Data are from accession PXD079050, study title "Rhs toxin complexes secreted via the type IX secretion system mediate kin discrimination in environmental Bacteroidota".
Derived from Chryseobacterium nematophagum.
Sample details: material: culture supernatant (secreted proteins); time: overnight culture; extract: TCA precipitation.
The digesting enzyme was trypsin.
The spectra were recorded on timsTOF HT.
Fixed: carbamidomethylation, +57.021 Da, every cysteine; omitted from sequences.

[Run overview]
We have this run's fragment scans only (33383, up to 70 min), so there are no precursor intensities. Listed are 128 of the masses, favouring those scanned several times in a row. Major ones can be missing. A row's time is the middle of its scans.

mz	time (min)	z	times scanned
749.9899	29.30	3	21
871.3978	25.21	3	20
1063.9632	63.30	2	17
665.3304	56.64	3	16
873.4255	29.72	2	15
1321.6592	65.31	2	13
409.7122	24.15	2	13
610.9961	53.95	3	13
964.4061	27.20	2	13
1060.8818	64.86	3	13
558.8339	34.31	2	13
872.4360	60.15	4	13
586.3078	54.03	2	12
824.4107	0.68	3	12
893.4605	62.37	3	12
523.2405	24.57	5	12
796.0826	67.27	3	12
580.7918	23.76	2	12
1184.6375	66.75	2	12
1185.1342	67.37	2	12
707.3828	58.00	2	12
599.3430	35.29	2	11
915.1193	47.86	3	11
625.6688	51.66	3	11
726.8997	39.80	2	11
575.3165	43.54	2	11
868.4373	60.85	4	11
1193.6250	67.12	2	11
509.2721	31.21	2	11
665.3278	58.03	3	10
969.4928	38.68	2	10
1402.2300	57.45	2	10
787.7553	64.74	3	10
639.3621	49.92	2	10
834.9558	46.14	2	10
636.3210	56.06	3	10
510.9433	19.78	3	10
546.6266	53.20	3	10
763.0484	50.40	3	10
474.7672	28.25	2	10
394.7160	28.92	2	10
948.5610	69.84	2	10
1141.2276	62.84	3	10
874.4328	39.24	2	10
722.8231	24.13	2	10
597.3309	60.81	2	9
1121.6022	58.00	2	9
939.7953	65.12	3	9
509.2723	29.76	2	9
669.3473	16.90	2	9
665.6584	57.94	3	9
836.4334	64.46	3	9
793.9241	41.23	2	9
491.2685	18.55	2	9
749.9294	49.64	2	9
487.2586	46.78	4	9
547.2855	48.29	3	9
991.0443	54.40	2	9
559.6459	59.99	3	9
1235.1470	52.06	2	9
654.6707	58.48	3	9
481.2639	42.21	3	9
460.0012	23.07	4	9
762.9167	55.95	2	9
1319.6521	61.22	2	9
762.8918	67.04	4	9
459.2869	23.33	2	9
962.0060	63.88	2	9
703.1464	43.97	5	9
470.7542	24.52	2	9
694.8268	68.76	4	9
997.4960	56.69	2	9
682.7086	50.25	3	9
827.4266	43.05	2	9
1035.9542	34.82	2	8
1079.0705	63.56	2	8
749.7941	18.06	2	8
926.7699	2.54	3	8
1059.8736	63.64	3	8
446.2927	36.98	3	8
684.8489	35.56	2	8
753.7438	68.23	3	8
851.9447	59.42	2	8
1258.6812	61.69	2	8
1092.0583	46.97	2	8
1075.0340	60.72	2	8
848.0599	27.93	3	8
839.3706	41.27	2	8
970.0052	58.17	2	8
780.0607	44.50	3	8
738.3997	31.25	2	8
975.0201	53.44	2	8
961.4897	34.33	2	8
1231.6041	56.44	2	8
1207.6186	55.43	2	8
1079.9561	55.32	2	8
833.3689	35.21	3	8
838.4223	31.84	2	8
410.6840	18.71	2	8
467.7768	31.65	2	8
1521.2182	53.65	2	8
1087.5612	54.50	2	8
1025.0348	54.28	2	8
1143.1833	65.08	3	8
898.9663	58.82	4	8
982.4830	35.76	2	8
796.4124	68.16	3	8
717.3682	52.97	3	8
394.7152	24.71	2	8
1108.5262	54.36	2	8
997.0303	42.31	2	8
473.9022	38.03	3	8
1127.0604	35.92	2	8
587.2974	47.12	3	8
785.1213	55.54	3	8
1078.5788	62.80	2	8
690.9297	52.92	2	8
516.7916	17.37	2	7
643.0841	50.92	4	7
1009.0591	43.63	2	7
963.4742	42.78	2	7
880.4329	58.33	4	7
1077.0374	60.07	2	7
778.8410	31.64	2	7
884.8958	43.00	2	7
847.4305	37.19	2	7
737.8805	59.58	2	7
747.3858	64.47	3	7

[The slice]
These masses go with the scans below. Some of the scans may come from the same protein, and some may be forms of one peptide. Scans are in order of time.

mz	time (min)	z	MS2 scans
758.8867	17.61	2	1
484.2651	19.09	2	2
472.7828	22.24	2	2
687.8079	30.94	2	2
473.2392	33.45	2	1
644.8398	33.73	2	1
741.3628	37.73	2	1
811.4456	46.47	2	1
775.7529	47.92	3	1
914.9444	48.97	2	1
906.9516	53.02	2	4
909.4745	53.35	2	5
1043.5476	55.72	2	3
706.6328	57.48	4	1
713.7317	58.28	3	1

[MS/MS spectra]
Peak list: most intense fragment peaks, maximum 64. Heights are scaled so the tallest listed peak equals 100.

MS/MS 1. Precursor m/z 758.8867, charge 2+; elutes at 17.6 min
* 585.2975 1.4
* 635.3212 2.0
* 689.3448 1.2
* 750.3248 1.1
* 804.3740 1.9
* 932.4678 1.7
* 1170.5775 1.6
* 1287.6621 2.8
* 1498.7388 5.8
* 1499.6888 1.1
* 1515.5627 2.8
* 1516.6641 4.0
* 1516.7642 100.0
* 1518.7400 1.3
Candidate: TQQQVKDQVDAEK (confidence 90%)
Protein: Type IV secretion system putative lipoprotein virB7 (bamD, A0A3M7LGD4)
Interpreted peaks: {"585.30": "b5", "635.32": "y11-H2O++", "689.34": "y6", "804.37": "y7", "932.47": "y8", "1170.58": "b10", "1287.66": "y11", "1516.76": "prec"}

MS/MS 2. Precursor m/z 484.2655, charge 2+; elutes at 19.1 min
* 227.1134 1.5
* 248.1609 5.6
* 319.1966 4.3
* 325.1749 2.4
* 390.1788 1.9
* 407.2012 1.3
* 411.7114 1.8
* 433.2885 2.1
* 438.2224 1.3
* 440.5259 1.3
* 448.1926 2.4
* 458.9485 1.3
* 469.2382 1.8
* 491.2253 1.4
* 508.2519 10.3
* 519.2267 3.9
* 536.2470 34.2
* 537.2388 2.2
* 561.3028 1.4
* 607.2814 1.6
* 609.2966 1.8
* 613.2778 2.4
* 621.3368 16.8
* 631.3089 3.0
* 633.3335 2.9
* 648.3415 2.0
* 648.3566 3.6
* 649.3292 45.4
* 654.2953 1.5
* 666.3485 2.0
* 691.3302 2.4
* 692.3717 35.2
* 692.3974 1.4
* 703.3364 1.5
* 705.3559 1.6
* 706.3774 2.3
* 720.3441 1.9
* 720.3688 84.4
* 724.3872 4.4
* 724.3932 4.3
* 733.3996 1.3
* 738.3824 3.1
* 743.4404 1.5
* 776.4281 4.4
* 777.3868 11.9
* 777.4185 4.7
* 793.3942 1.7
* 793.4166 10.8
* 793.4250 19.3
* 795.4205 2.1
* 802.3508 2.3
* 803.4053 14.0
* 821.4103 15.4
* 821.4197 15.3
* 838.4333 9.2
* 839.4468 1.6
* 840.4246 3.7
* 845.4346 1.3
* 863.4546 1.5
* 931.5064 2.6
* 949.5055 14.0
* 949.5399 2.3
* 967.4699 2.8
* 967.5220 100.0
Candidate: SRYELATK (confidence 99%)
Protein: Type IV secretion system putative lipoprotein virB7 (bamD, A0A3M7LGD4)
Interpreted peaks: {"227.11": "b2-NH3", "248.16": "y2", "319.20": "y3", "325.17": "b5++", "390.18": "b3-NH3", "407.20": "b3", "508.25": "a4", "519.23": "b4-NH3", "536.25": "b4", "621.34": "a5", "631.31": "b5-H2O", "649.33": "b5", "692.37": "a6", "703.34": "b6-NH3", "706.38": "y6-H2O", "720.37": "b6", "724.39": "y6", "793.43": "a7", "803.41": "b7-H2O", "821.42": "b7", "863.45": "y7-NH3", "967.52": "prec"}

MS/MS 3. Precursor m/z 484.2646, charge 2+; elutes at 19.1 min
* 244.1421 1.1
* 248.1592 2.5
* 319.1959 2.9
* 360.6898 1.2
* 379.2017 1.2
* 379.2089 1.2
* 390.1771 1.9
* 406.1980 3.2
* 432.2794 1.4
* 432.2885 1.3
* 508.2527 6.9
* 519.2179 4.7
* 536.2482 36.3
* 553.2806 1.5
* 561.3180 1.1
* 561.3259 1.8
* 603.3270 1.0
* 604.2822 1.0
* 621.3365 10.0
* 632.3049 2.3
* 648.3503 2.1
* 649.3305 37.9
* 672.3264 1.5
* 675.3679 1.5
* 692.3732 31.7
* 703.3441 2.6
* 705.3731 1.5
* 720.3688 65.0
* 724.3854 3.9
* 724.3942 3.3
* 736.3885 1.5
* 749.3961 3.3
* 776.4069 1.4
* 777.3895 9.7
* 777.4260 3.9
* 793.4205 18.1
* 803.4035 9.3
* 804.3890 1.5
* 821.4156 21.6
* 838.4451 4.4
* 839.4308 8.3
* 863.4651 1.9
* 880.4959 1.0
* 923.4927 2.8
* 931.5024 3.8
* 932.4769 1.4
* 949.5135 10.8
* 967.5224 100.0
Same precursor as scan 2 and at about the same time. Recurring here: scan 2's b4, b5, b6, b7, y2, y3 and y6.
Candidate: SRYELATK (confidence 99%)
Protein: Type IV secretion system putative lipoprotein virB7 (bamD, A0A3M7LGD4)
Interpreted peaks: {"244.14": "b2", "248.16": "y2", "319.20": "y3", "360.69": "b6++", "379.21": "a3", "390.18": "b3-NH3", "406.20": "YEL internal", "432.28": "y4", "508.25": "a4", "519.22": "b4-NH3", "536.25": "b4", "561.33": "y5", "621.34": "a5", "632.30": "b5-NH3", "649.33": "b5", "692.37": "a6", "703.34": "b6-NH3", "720.37": "b6", "724.39": "y6", "793.42": "a7", "803.40": "b7-H2O", "804.39": "b7-NH3", "821.42": "b7", "863.47": "y7-NH3", "880.50": "y7", "967.52": "prec"}

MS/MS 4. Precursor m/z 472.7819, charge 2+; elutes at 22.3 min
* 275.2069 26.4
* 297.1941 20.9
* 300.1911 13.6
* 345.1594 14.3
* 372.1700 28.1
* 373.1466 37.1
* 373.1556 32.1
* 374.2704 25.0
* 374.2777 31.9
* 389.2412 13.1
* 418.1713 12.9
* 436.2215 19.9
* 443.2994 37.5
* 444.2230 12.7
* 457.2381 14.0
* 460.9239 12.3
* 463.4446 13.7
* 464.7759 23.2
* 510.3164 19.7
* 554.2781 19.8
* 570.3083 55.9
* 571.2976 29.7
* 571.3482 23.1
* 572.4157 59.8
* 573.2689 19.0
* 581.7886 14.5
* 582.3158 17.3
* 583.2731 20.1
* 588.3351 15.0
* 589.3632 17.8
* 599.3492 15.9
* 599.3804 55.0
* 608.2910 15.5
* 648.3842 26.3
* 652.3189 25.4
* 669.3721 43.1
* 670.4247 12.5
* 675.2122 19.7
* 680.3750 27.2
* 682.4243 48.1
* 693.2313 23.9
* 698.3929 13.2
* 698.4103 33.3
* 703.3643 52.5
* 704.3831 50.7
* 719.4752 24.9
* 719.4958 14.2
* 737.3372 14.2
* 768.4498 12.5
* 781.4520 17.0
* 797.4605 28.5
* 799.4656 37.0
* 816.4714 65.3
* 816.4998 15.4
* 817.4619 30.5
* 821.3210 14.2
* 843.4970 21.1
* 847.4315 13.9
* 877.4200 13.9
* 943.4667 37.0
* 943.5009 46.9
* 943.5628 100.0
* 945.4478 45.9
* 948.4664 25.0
Candidate: [Gln->pyro-Glu]-QNFVVVKK (confidence 90%)
Protein: Type IV secretion system putative lipoprotein virB7 (bamD, A0A3M7LGD4)
Interpreted peaks: {"275.21": "y2", "345.16": "a3", "373.15": "b3", "374.28": "y3", "571.30": "b5", "572.42": "y5", "719.48": "y6", "816.50": "y7-NH3"}

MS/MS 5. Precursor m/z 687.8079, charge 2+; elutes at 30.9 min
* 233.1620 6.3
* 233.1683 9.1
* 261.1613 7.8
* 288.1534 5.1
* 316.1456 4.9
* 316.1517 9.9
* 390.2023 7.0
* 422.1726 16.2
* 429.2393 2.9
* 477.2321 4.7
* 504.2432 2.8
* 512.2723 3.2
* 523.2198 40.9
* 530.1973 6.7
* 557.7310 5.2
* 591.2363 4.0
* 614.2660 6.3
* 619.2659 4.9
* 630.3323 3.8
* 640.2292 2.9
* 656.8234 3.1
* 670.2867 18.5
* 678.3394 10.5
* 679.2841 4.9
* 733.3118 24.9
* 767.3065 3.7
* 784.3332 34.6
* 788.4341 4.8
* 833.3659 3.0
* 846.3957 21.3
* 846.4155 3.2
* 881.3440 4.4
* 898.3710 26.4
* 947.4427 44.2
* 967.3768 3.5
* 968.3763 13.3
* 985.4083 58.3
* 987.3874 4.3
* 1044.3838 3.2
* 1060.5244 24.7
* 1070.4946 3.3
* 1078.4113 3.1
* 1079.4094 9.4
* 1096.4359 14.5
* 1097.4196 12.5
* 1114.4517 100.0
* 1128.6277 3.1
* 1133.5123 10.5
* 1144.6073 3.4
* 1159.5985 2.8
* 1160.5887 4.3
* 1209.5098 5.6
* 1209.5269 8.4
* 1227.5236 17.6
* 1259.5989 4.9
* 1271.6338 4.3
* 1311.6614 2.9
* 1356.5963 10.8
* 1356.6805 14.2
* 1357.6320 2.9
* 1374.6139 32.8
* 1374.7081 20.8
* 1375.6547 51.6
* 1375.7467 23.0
Candidate: FLESNNFTCDK (confidence 99%)
Protein: DNA-binding response regulator (D1632_17245, A0A3M7L7J1)
Interpreted peaks: {"233.16": "a2", "261.16": "b2", "390.20": "b3", "422.17": "y3", "477.23": "b4", "523.22": "y4", "557.73": "y9++", "614.27": "y10++", "670.29": "y5", "679.28": "prec-NH3++", "767.31": "y6-NH3", "784.33": "y6", "881.34": "y7-NH3", "898.37": "y7", "968.38": "y8-NH3", "985.41": "y8", "1096.44": "b9-NH3", "1097.42": "y9-NH3", "1114.45": "y9", "1209.53": "y10-H2O", "1227.52": "y10"}

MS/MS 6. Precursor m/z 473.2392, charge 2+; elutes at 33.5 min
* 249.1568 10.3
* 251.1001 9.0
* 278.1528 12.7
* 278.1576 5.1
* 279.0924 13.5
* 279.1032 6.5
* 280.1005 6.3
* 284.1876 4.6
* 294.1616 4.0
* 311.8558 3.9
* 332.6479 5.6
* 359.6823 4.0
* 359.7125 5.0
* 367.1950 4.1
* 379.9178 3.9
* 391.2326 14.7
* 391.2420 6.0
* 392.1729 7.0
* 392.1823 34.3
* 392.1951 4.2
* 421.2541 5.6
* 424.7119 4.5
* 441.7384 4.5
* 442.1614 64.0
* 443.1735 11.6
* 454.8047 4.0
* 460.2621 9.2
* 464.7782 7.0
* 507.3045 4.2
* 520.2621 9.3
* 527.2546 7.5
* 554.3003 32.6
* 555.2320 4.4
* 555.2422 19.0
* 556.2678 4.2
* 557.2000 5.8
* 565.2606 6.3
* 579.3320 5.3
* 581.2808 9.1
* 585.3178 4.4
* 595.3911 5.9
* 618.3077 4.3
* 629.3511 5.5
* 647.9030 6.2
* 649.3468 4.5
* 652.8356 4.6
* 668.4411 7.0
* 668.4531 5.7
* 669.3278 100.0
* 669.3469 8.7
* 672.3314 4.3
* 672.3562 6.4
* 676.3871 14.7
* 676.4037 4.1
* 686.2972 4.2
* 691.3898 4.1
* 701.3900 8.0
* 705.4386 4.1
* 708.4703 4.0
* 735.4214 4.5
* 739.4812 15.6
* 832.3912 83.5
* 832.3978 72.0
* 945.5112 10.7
Candidate: IYDYIMK (confidence 99%)
Protein: Type IV secretion system putative lipoprotein virB7 (bamD, A0A3M7LGD4)
Interpreted peaks: {"249.16": "a2", "278.15": "y2", "391.24": "y3", "392.18": "b3", "442.16": "YDY internal", "554.30": "y4", "555.24": "b4", "669.33": "y5", "832.39": "y6"}

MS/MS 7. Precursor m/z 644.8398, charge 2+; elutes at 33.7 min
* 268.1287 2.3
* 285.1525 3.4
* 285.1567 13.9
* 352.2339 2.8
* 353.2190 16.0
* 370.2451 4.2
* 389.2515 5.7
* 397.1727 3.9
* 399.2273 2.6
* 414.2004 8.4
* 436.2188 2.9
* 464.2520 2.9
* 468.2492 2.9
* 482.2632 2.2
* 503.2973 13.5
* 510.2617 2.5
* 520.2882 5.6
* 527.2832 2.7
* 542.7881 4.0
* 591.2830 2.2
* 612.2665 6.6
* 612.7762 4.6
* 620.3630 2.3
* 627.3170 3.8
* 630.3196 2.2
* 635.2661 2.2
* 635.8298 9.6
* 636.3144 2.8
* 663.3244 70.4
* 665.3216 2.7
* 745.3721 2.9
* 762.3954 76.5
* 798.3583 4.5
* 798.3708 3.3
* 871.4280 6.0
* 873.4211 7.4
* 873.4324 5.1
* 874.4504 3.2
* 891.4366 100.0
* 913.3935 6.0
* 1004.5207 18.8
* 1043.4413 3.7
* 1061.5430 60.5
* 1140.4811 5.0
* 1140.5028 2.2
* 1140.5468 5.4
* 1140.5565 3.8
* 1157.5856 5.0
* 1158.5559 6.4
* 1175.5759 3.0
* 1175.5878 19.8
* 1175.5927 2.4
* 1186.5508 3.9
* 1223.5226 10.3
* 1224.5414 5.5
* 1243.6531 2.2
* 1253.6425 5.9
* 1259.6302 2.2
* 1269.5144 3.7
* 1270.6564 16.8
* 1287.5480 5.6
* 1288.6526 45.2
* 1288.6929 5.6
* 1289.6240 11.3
Candidate: INGLEVCNTIR (confidence 99%)
Protein: DNA-binding response regulator (D1632_17245, A0A3M7L7J1)
Interpreted peaks: {"268.13": "b3-NH3", "285.16": "b3", "389.25": "y3", "399.23": "GLEV internal", "414.20": "NGLE internal", "503.30": "y4", "510.26": "b5-NH3", "527.28": "b5", "635.83": "prec-H2O++", "663.32": "y5", "745.37": "y6-NH3", "762.40": "y6", "873.42": "y7-H2O", "891.44": "y7", "1004.52": "y8", "1061.54": "y9", "1157.59": "y10-H2O", "1158.56": "y10-NH3", "1175.59": "y10"}

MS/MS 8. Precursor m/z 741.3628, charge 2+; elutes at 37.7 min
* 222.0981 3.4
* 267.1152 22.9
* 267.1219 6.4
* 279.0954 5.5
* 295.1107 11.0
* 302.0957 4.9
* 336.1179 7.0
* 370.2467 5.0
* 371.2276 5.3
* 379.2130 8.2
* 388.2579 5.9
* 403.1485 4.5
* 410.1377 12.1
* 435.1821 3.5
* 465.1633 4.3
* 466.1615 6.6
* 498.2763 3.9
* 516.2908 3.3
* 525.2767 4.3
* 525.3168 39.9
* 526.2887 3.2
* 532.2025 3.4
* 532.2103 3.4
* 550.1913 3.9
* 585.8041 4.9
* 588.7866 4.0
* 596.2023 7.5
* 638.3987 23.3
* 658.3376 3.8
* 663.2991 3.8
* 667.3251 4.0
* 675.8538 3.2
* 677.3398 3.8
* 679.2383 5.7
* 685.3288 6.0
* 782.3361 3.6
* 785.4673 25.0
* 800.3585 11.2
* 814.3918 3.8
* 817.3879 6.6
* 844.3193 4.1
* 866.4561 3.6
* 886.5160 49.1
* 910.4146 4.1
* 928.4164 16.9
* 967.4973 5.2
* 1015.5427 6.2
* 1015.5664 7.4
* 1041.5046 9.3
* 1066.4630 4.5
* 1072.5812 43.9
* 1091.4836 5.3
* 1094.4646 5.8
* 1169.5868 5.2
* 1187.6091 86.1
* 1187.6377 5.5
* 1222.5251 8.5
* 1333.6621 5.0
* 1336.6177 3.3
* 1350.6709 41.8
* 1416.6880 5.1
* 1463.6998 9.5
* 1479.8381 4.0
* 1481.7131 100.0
Candidate: MYDGETFLHQIK (confidence 99%)
Protein: DNA-binding response regulator (D1632_17245, A0A3M7L7J1)
Interpreted peaks: {"267.12": "a2", "279.10": "YD internal", "295.11": "b2", "336.12": "YDG internal", "370.25": "y3-H2O", "371.23": "y3-NH3", "388.26": "y3", "403.15": "DGET internal", "410.14": "b3", "465.16": "YDGE internal", "525.32": "y4", "596.20": "b5", "638.40": "y5", "667.33": "y11-NH3++", "679.24": "b6-H2O", "785.47": "y6", "844.32": "b7", "886.52": "y7", "1015.57": "y8", "1066.46": "a9", "1072.58": "y9", "1094.46": "b9", "1169.59": "y10-H2O", "1187.61": "y10", "1222.53": "b10", "1350.67": "y11", "1481.71": "prec"}

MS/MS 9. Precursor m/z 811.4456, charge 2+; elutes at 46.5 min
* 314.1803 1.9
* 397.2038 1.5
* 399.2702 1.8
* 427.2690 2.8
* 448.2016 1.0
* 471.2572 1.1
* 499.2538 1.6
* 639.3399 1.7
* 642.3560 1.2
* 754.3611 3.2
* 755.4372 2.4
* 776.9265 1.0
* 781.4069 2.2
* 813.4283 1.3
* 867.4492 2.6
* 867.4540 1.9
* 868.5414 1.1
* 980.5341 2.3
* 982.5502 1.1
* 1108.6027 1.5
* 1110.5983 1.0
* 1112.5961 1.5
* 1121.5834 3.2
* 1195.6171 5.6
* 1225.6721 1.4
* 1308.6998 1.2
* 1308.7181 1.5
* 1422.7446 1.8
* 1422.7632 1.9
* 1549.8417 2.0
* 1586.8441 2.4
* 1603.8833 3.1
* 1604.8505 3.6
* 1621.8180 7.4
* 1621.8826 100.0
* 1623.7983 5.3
Candidate: AKNISQLIDELSYK (confidence 99%)
Protein: Type IV secretion system putative lipoprotein virB7 (bamD, A0A3M7LGD4)
Interpreted peaks: {"314.18": "b3", "397.20": "y3", "399.27": "a4", "427.27": "b4", "639.34": "y5", "642.36": "b6", "754.36": "y6", "755.44": "b7", "867.45": "y7", "868.54": "b8", "980.53": "y8", "1108.60": "y9", "1112.60": "b10", "1195.62": "y10", "1225.67": "b11", "1308.70": "y11", "1422.74": "y12", "1621.88": "prec"}

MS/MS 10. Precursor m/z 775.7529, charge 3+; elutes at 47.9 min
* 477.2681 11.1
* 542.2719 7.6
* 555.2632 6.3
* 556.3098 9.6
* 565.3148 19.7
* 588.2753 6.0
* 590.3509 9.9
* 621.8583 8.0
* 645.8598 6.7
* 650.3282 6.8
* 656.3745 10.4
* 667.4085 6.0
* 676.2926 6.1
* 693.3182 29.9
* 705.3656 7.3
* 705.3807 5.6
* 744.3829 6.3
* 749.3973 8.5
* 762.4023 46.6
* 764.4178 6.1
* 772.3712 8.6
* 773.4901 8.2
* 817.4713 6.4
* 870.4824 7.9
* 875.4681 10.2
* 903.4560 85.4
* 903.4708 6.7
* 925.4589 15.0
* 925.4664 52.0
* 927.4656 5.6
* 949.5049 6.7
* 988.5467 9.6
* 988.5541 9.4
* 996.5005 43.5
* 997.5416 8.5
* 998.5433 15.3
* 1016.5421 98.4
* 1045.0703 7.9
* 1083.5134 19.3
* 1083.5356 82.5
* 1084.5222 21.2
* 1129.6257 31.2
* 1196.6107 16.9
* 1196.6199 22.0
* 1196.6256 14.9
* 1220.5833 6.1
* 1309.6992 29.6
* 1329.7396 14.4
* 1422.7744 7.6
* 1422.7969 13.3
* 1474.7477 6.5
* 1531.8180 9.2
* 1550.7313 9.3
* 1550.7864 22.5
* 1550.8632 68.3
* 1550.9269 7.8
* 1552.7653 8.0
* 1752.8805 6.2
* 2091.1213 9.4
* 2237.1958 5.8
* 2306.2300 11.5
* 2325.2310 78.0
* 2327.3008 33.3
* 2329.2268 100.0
Candidate: SFDKNTPIIIISAYGDLSDKK (confidence 70%); else SFDKNTPIIIISAYGDISDKK (confidence 30%)
Mass alone cannot separate the I and L versions.
Protein: DNA-binding response regulator (D1632_17245, A0A3M7L7J1)
Interpreted peaks for the first candidate: {"477.27": "y4", "542.27": "y10++", "556.31": "b10-H2O++", "565.31": "b10++", "590.35": "y5", "621.86": "b11++", "656.37": "b12-H2O++", "676.29": "b6-NH3", "693.32": "b6", "705.38": "y6", "744.38": "y7-H2O", "762.40": "y7", "772.37": "b7-H2O", "875.47": "a8", "903.46": "b8", "925.46": "y8", "988.55": "a9", "988.55": "y18++", "996.50": "y9", "998.54": "b9-H2O", "1016.54": "b9", "1083.54": "y10", "1129.63": "b10", "1196.62": "y11", "1309.70": "y12", "1329.74": "b12", "1422.77": "y13", "2091.12": "y19", "2325.23": "prec"}

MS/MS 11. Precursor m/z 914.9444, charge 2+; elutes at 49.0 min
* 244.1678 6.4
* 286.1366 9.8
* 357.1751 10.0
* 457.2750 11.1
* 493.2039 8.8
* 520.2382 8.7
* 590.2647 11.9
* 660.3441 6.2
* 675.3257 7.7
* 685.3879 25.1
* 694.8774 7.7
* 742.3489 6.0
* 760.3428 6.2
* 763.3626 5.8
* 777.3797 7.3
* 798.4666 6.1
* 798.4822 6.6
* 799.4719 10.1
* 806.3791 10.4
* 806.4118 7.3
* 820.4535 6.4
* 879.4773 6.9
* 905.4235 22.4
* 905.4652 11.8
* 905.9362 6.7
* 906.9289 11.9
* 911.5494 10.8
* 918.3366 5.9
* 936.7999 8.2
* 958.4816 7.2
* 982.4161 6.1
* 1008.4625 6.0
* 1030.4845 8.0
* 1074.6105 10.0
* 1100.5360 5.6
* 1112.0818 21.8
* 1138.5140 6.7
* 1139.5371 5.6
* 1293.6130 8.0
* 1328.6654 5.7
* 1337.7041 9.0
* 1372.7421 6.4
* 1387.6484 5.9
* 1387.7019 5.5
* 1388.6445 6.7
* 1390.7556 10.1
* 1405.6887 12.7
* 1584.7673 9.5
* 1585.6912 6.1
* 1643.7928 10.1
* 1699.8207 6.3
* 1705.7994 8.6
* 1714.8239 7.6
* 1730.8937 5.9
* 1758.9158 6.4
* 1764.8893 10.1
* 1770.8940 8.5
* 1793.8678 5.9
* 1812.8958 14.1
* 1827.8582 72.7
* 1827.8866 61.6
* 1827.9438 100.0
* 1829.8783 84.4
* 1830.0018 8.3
Candidate: NTNYDM[Oxidation]YLLDINVPK (confidence 90%)
Protein: DNA-binding response regulator (D1632_17245, A0A3M7L7J1)
Interpreted peaks: {"244.17": "y2", "457.28": "y4", "493.20": "b4", "660.34": "y11-NH3++", "685.39": "y6", "798.47": "y7", "905.94": "prec-H2O++", "911.55": "y8", "918.34": "b7", "1074.61": "y9", "1585.69": "b13", "1714.82": "y14"}
Probable co-eluting peptide: VDAAYATNPNYITSDVIIIDKYPGK, charge 3, m/z 914.47; its peaks: b3 286.14, b4 357.18, b5 520.24, y7 820.45

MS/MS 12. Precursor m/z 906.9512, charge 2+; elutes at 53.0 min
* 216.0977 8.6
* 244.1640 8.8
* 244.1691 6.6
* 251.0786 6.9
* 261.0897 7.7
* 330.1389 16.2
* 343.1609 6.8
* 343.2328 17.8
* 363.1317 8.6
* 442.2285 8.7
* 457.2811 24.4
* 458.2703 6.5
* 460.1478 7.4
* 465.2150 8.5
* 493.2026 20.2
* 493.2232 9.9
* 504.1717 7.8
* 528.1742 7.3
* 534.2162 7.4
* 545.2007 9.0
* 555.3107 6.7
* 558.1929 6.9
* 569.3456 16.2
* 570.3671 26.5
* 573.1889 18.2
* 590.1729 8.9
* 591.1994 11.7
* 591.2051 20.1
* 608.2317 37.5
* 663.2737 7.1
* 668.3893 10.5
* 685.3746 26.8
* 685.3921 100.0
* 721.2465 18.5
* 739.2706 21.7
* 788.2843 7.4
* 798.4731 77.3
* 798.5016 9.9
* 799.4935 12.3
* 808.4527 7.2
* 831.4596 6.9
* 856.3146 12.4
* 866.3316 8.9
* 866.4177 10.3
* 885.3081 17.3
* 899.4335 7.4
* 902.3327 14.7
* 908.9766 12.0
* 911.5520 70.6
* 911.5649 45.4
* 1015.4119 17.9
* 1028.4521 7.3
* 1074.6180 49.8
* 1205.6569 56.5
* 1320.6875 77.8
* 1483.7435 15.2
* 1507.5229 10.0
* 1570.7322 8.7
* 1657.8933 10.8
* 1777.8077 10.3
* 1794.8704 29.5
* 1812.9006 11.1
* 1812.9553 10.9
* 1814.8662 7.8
Compared with scan 11, this peptide measures about 15.99 Da lighter. The peaks in common include that scan's b4, y2, y4, y6, y7, y8 and y9. Moved by the same mass: scan 11's b7 to 902.33.
Candidate: NTNYDMYLLDINVPK (confidence 99%)
Protein: DNA-binding response regulator (D1632_17245, A0A3M7L7J1)
Interpreted peaks: {"216.10": "b2", "244.16": "y2", "330.14": "b3", "343.16": "DIN internal", "343.23": "y3", "442.23": "DINV internal", "457.28": "y4", "493.20": "b4", "570.37": "y5", "591.21": "b5-NH3", "608.23": "b5", "685.39": "y6", "739.27": "b6", "798.47": "y7", "885.31": "b7-NH3", "902.33": "b7", "911.55": "y8", "1015.41": "b8", "1074.62": "y9", "1205.66": "y10", "1320.69": "y11", "1483.74": "y12"}

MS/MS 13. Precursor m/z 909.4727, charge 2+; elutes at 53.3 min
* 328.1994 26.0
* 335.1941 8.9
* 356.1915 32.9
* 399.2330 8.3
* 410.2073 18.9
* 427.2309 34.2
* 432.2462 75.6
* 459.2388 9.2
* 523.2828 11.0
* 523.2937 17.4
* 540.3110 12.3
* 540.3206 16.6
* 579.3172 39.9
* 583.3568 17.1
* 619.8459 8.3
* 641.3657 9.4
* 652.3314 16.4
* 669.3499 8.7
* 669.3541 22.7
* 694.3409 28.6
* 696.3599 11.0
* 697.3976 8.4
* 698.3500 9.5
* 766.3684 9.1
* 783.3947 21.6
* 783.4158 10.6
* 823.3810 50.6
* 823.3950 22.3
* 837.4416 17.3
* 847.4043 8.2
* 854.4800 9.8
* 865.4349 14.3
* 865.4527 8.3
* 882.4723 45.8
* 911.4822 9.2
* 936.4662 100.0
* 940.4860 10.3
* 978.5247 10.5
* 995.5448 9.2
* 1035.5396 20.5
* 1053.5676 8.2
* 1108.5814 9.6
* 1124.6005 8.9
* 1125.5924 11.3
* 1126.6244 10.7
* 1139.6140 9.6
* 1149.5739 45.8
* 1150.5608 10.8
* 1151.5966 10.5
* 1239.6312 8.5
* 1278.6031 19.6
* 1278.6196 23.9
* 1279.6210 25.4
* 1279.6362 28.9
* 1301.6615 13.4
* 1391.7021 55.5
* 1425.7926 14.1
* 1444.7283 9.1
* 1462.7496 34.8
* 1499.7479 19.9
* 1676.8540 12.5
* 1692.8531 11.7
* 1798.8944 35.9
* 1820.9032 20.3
Candidate: AANVALENVLEDFPSTK (confidence 99%)
Protein: Type IV secretion system putative lipoprotein virB7 (bamD, A0A3M7LGD4)
Interpreted peaks: {"328.20": "a4", "335.19": "y3", "356.19": "b4", "399.23": "a5", "410.21": "b5-NH3", "427.23": "b5", "432.25": "y4", "523.28": "b6-NH3", "540.31": "b6", "579.32": "y5", "641.37": "a7", "652.33": "b7-NH3", "669.35": "b7", "694.34": "y6", "696.36": "y12++", "766.37": "b8-NH3", "783.39": "b8", "823.38": "y7", "865.43": "b9-NH3", "882.47": "b9", "936.47": "y8", "978.52": "b10-NH3", "995.54": "b10", "1035.54": "y9", "1124.60": "b11", "1149.57": "y10", "1239.63": "b12", "1278.62": "y11", "1279.62": "y11 iso1", "1391.70": "y12", "1444.73": "y13-H2O", "1462.75": "y13"}

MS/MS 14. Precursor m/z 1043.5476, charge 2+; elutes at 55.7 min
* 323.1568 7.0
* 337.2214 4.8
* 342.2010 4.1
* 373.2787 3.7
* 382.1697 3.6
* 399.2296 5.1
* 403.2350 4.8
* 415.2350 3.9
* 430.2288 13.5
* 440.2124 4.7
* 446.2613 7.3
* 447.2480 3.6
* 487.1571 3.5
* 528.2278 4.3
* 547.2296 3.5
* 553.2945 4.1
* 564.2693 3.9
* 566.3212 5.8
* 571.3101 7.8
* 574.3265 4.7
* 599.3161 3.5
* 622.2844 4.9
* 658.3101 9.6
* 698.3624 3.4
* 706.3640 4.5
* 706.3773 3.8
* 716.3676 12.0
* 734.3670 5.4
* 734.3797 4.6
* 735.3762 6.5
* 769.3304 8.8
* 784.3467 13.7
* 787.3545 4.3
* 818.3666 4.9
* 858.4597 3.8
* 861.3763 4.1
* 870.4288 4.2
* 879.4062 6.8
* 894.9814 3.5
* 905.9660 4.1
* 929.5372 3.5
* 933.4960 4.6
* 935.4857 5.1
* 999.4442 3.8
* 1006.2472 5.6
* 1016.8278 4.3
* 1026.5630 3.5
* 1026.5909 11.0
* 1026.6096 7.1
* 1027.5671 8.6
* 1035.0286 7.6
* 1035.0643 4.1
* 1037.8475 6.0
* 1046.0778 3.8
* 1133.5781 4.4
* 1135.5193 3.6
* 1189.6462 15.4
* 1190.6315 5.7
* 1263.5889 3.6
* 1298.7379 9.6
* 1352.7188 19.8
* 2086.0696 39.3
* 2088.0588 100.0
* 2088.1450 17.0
Candidate: IYTADGIYYPLELQLEGK (confidence 90%)
Protein: Methionyl-tRNA formyltransferase (fmt, A0A3M7TIE9)
Interpreted peaks: {"446.26": "y4", "564.27": "b5", "574.33": "y5", "706.38": "a7", "716.37": "b7-H2O", "734.37": "b7", "929.54": "y8", "1026.59": "y9", "1035.03": "prec-NH3++", "1189.65": "y10", "1352.72": "y11"}

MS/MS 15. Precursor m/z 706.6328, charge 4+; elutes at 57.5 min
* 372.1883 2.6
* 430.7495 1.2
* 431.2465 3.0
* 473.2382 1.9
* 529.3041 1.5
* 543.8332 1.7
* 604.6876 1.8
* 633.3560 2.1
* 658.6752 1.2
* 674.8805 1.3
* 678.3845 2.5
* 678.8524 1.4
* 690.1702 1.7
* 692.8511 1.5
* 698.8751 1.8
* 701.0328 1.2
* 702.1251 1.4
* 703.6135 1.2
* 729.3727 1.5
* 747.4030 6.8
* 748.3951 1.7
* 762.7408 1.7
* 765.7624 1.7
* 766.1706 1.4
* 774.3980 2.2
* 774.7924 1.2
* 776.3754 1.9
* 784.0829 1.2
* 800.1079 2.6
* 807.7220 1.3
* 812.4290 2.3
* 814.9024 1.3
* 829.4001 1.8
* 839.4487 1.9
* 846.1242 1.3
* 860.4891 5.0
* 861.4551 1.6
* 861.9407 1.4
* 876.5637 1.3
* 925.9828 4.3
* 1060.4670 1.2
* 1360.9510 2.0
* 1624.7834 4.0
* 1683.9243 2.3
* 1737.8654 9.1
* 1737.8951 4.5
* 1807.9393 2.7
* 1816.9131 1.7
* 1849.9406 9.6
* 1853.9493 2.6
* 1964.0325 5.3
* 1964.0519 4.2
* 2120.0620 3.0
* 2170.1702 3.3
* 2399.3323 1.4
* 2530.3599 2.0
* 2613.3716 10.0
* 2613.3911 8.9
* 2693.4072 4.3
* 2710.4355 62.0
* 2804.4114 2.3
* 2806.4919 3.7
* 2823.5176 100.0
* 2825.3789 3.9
Candidate: IPSENIDQDIIRIDDLIINKTEQK (confidence 90%)
Protein: DNA-binding response regulator (D1632_17245, A0A3M7L7J1)
Interpreted peaks: {"430.75": "y7++", "473.24": "NKTE internal", "529.30": "y13+++", "543.83": "y9++", "604.69": "y15+++", "633.36": "y5", "702.13": "prec-H2O++++", "747.40": "y6", "860.49": "y7", "925.98": "b16++", "1737.87": "b15", "1964.03": "b17", "2170.17": "y18", "2613.37": "y22", "2693.41": "y23-NH3", "2710.44": "y23", "2823.52": "prec"}

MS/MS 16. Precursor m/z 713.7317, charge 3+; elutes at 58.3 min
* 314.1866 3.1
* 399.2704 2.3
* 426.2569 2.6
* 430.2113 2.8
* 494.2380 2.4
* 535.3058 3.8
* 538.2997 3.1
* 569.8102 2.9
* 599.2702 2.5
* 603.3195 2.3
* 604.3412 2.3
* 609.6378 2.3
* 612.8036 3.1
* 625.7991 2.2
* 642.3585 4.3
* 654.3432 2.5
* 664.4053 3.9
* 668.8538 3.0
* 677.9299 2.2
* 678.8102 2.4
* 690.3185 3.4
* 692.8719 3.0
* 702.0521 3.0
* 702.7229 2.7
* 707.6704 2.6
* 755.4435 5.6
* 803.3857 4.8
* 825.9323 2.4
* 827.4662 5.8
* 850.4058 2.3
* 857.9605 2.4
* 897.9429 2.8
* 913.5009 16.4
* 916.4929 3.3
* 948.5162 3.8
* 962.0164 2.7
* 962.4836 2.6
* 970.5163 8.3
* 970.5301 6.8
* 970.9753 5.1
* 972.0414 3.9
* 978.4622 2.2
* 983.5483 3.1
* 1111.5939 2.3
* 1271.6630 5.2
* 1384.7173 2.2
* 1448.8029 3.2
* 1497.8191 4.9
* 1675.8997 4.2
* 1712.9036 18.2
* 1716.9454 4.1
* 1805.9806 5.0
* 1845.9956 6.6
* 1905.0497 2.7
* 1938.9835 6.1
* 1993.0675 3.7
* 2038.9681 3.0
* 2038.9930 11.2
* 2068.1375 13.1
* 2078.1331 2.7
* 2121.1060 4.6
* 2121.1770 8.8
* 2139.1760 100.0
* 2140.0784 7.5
Compared with scan 9, this peptide measures about 517.30 Da heavier. Recurring here: scan 9's b3, b6 and b7. Shifted by that mass: that scan's y6 to 1271.66 (y10 here), y7 to 1384.72 (y11 here), y8 to 1497.82 (y12 here), y10 to 1712.90 (y14 here).
Candidate: AKNISQLIDELSYKLEFK (confidence 99%)
Protein: Type IV secretion system putative lipoprotein virB7 (bamD, A0A3M7LGD4)
Interpreted peaks: {"314.19": "b3", "426.26": "b8-NH3++", "569.81": "y9-H2O++", "604.34": "b11-H2O++", "642.36": "b6", "664.41": "y5", "692.87": "y11++", "755.44": "b7", "827.47": "y6", "913.50": "y15++", "962.02": "y16-NH3++", "970.52": "y16++", "983.55": "b9", "1271.66": "y10", "1384.72": "y11", "1497.82": "y12", "1712.90": "y14", "1716.95": "b15", "1846.00": "b16", "1993.07": "b17", "2068.14": "y17", "2139.18": "prec"}

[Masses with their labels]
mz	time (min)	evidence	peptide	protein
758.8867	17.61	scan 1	TQQQVKDQVDAEK	bamD
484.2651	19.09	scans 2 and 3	SRYELATK	bamD
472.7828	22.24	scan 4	[Gln->pyro-Glu]-QNFVVVKK	bamD
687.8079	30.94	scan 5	FLESNNFTCDK	DNA-binding response regulator (A0A3M7L7J1)
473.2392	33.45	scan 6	IYDYIMK	bamD
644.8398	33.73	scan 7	INGLEVCNTIR	DNA-binding response regulator (A0A3M7L7J1)
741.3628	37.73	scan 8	MYDGETFLHQIK	DNA-binding response regulator (A0A3M7L7J1)
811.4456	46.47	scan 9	AKNISQLIDELSYK	bamD
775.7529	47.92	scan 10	SFDKNTPIIIISAYGDLSDKK (I or L uncertain)	DNA-binding response regulator (A0A3M7L7J1)
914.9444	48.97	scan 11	NTNYDM[Oxidation]YLLDINVPK	DNA-binding response regulator (A0A3M7L7J1)
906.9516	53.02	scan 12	NTNYDMYLLDINVPK	DNA-binding response regulator (A0A3M7L7J1)
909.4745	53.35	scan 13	AANVALENVLEDFPSTK	bamD
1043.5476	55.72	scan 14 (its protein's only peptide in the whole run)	IYTADGIYYPLELQLEGK	fmt (rests on one peptide)
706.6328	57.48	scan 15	IPSENIDQDIIRIDDLIINKTEQK	DNA-binding response regulator (A0A3M7L7J1)
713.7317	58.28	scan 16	AKNISQLIDELSYKLEFK	bamD

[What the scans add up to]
- Scans 1, 2, 3, 4, 6, 9, 13 and 16: 7 peptides of Type IV secretion system putative lipoprotein virB7 (bamD, A0A3M7LGD4). These scans cover residues 148-165, 181-197, 202-216, 261-268 and 294-306 of its 331 residues.
- Scans 5, 7, 8, 10, 11, 12 and 15: 6 peptides of DNA-binding response regulator (D1632_17245, A0A3M7L7J1). These scans cover residues 19-88 and 120-143 of its 227 residues.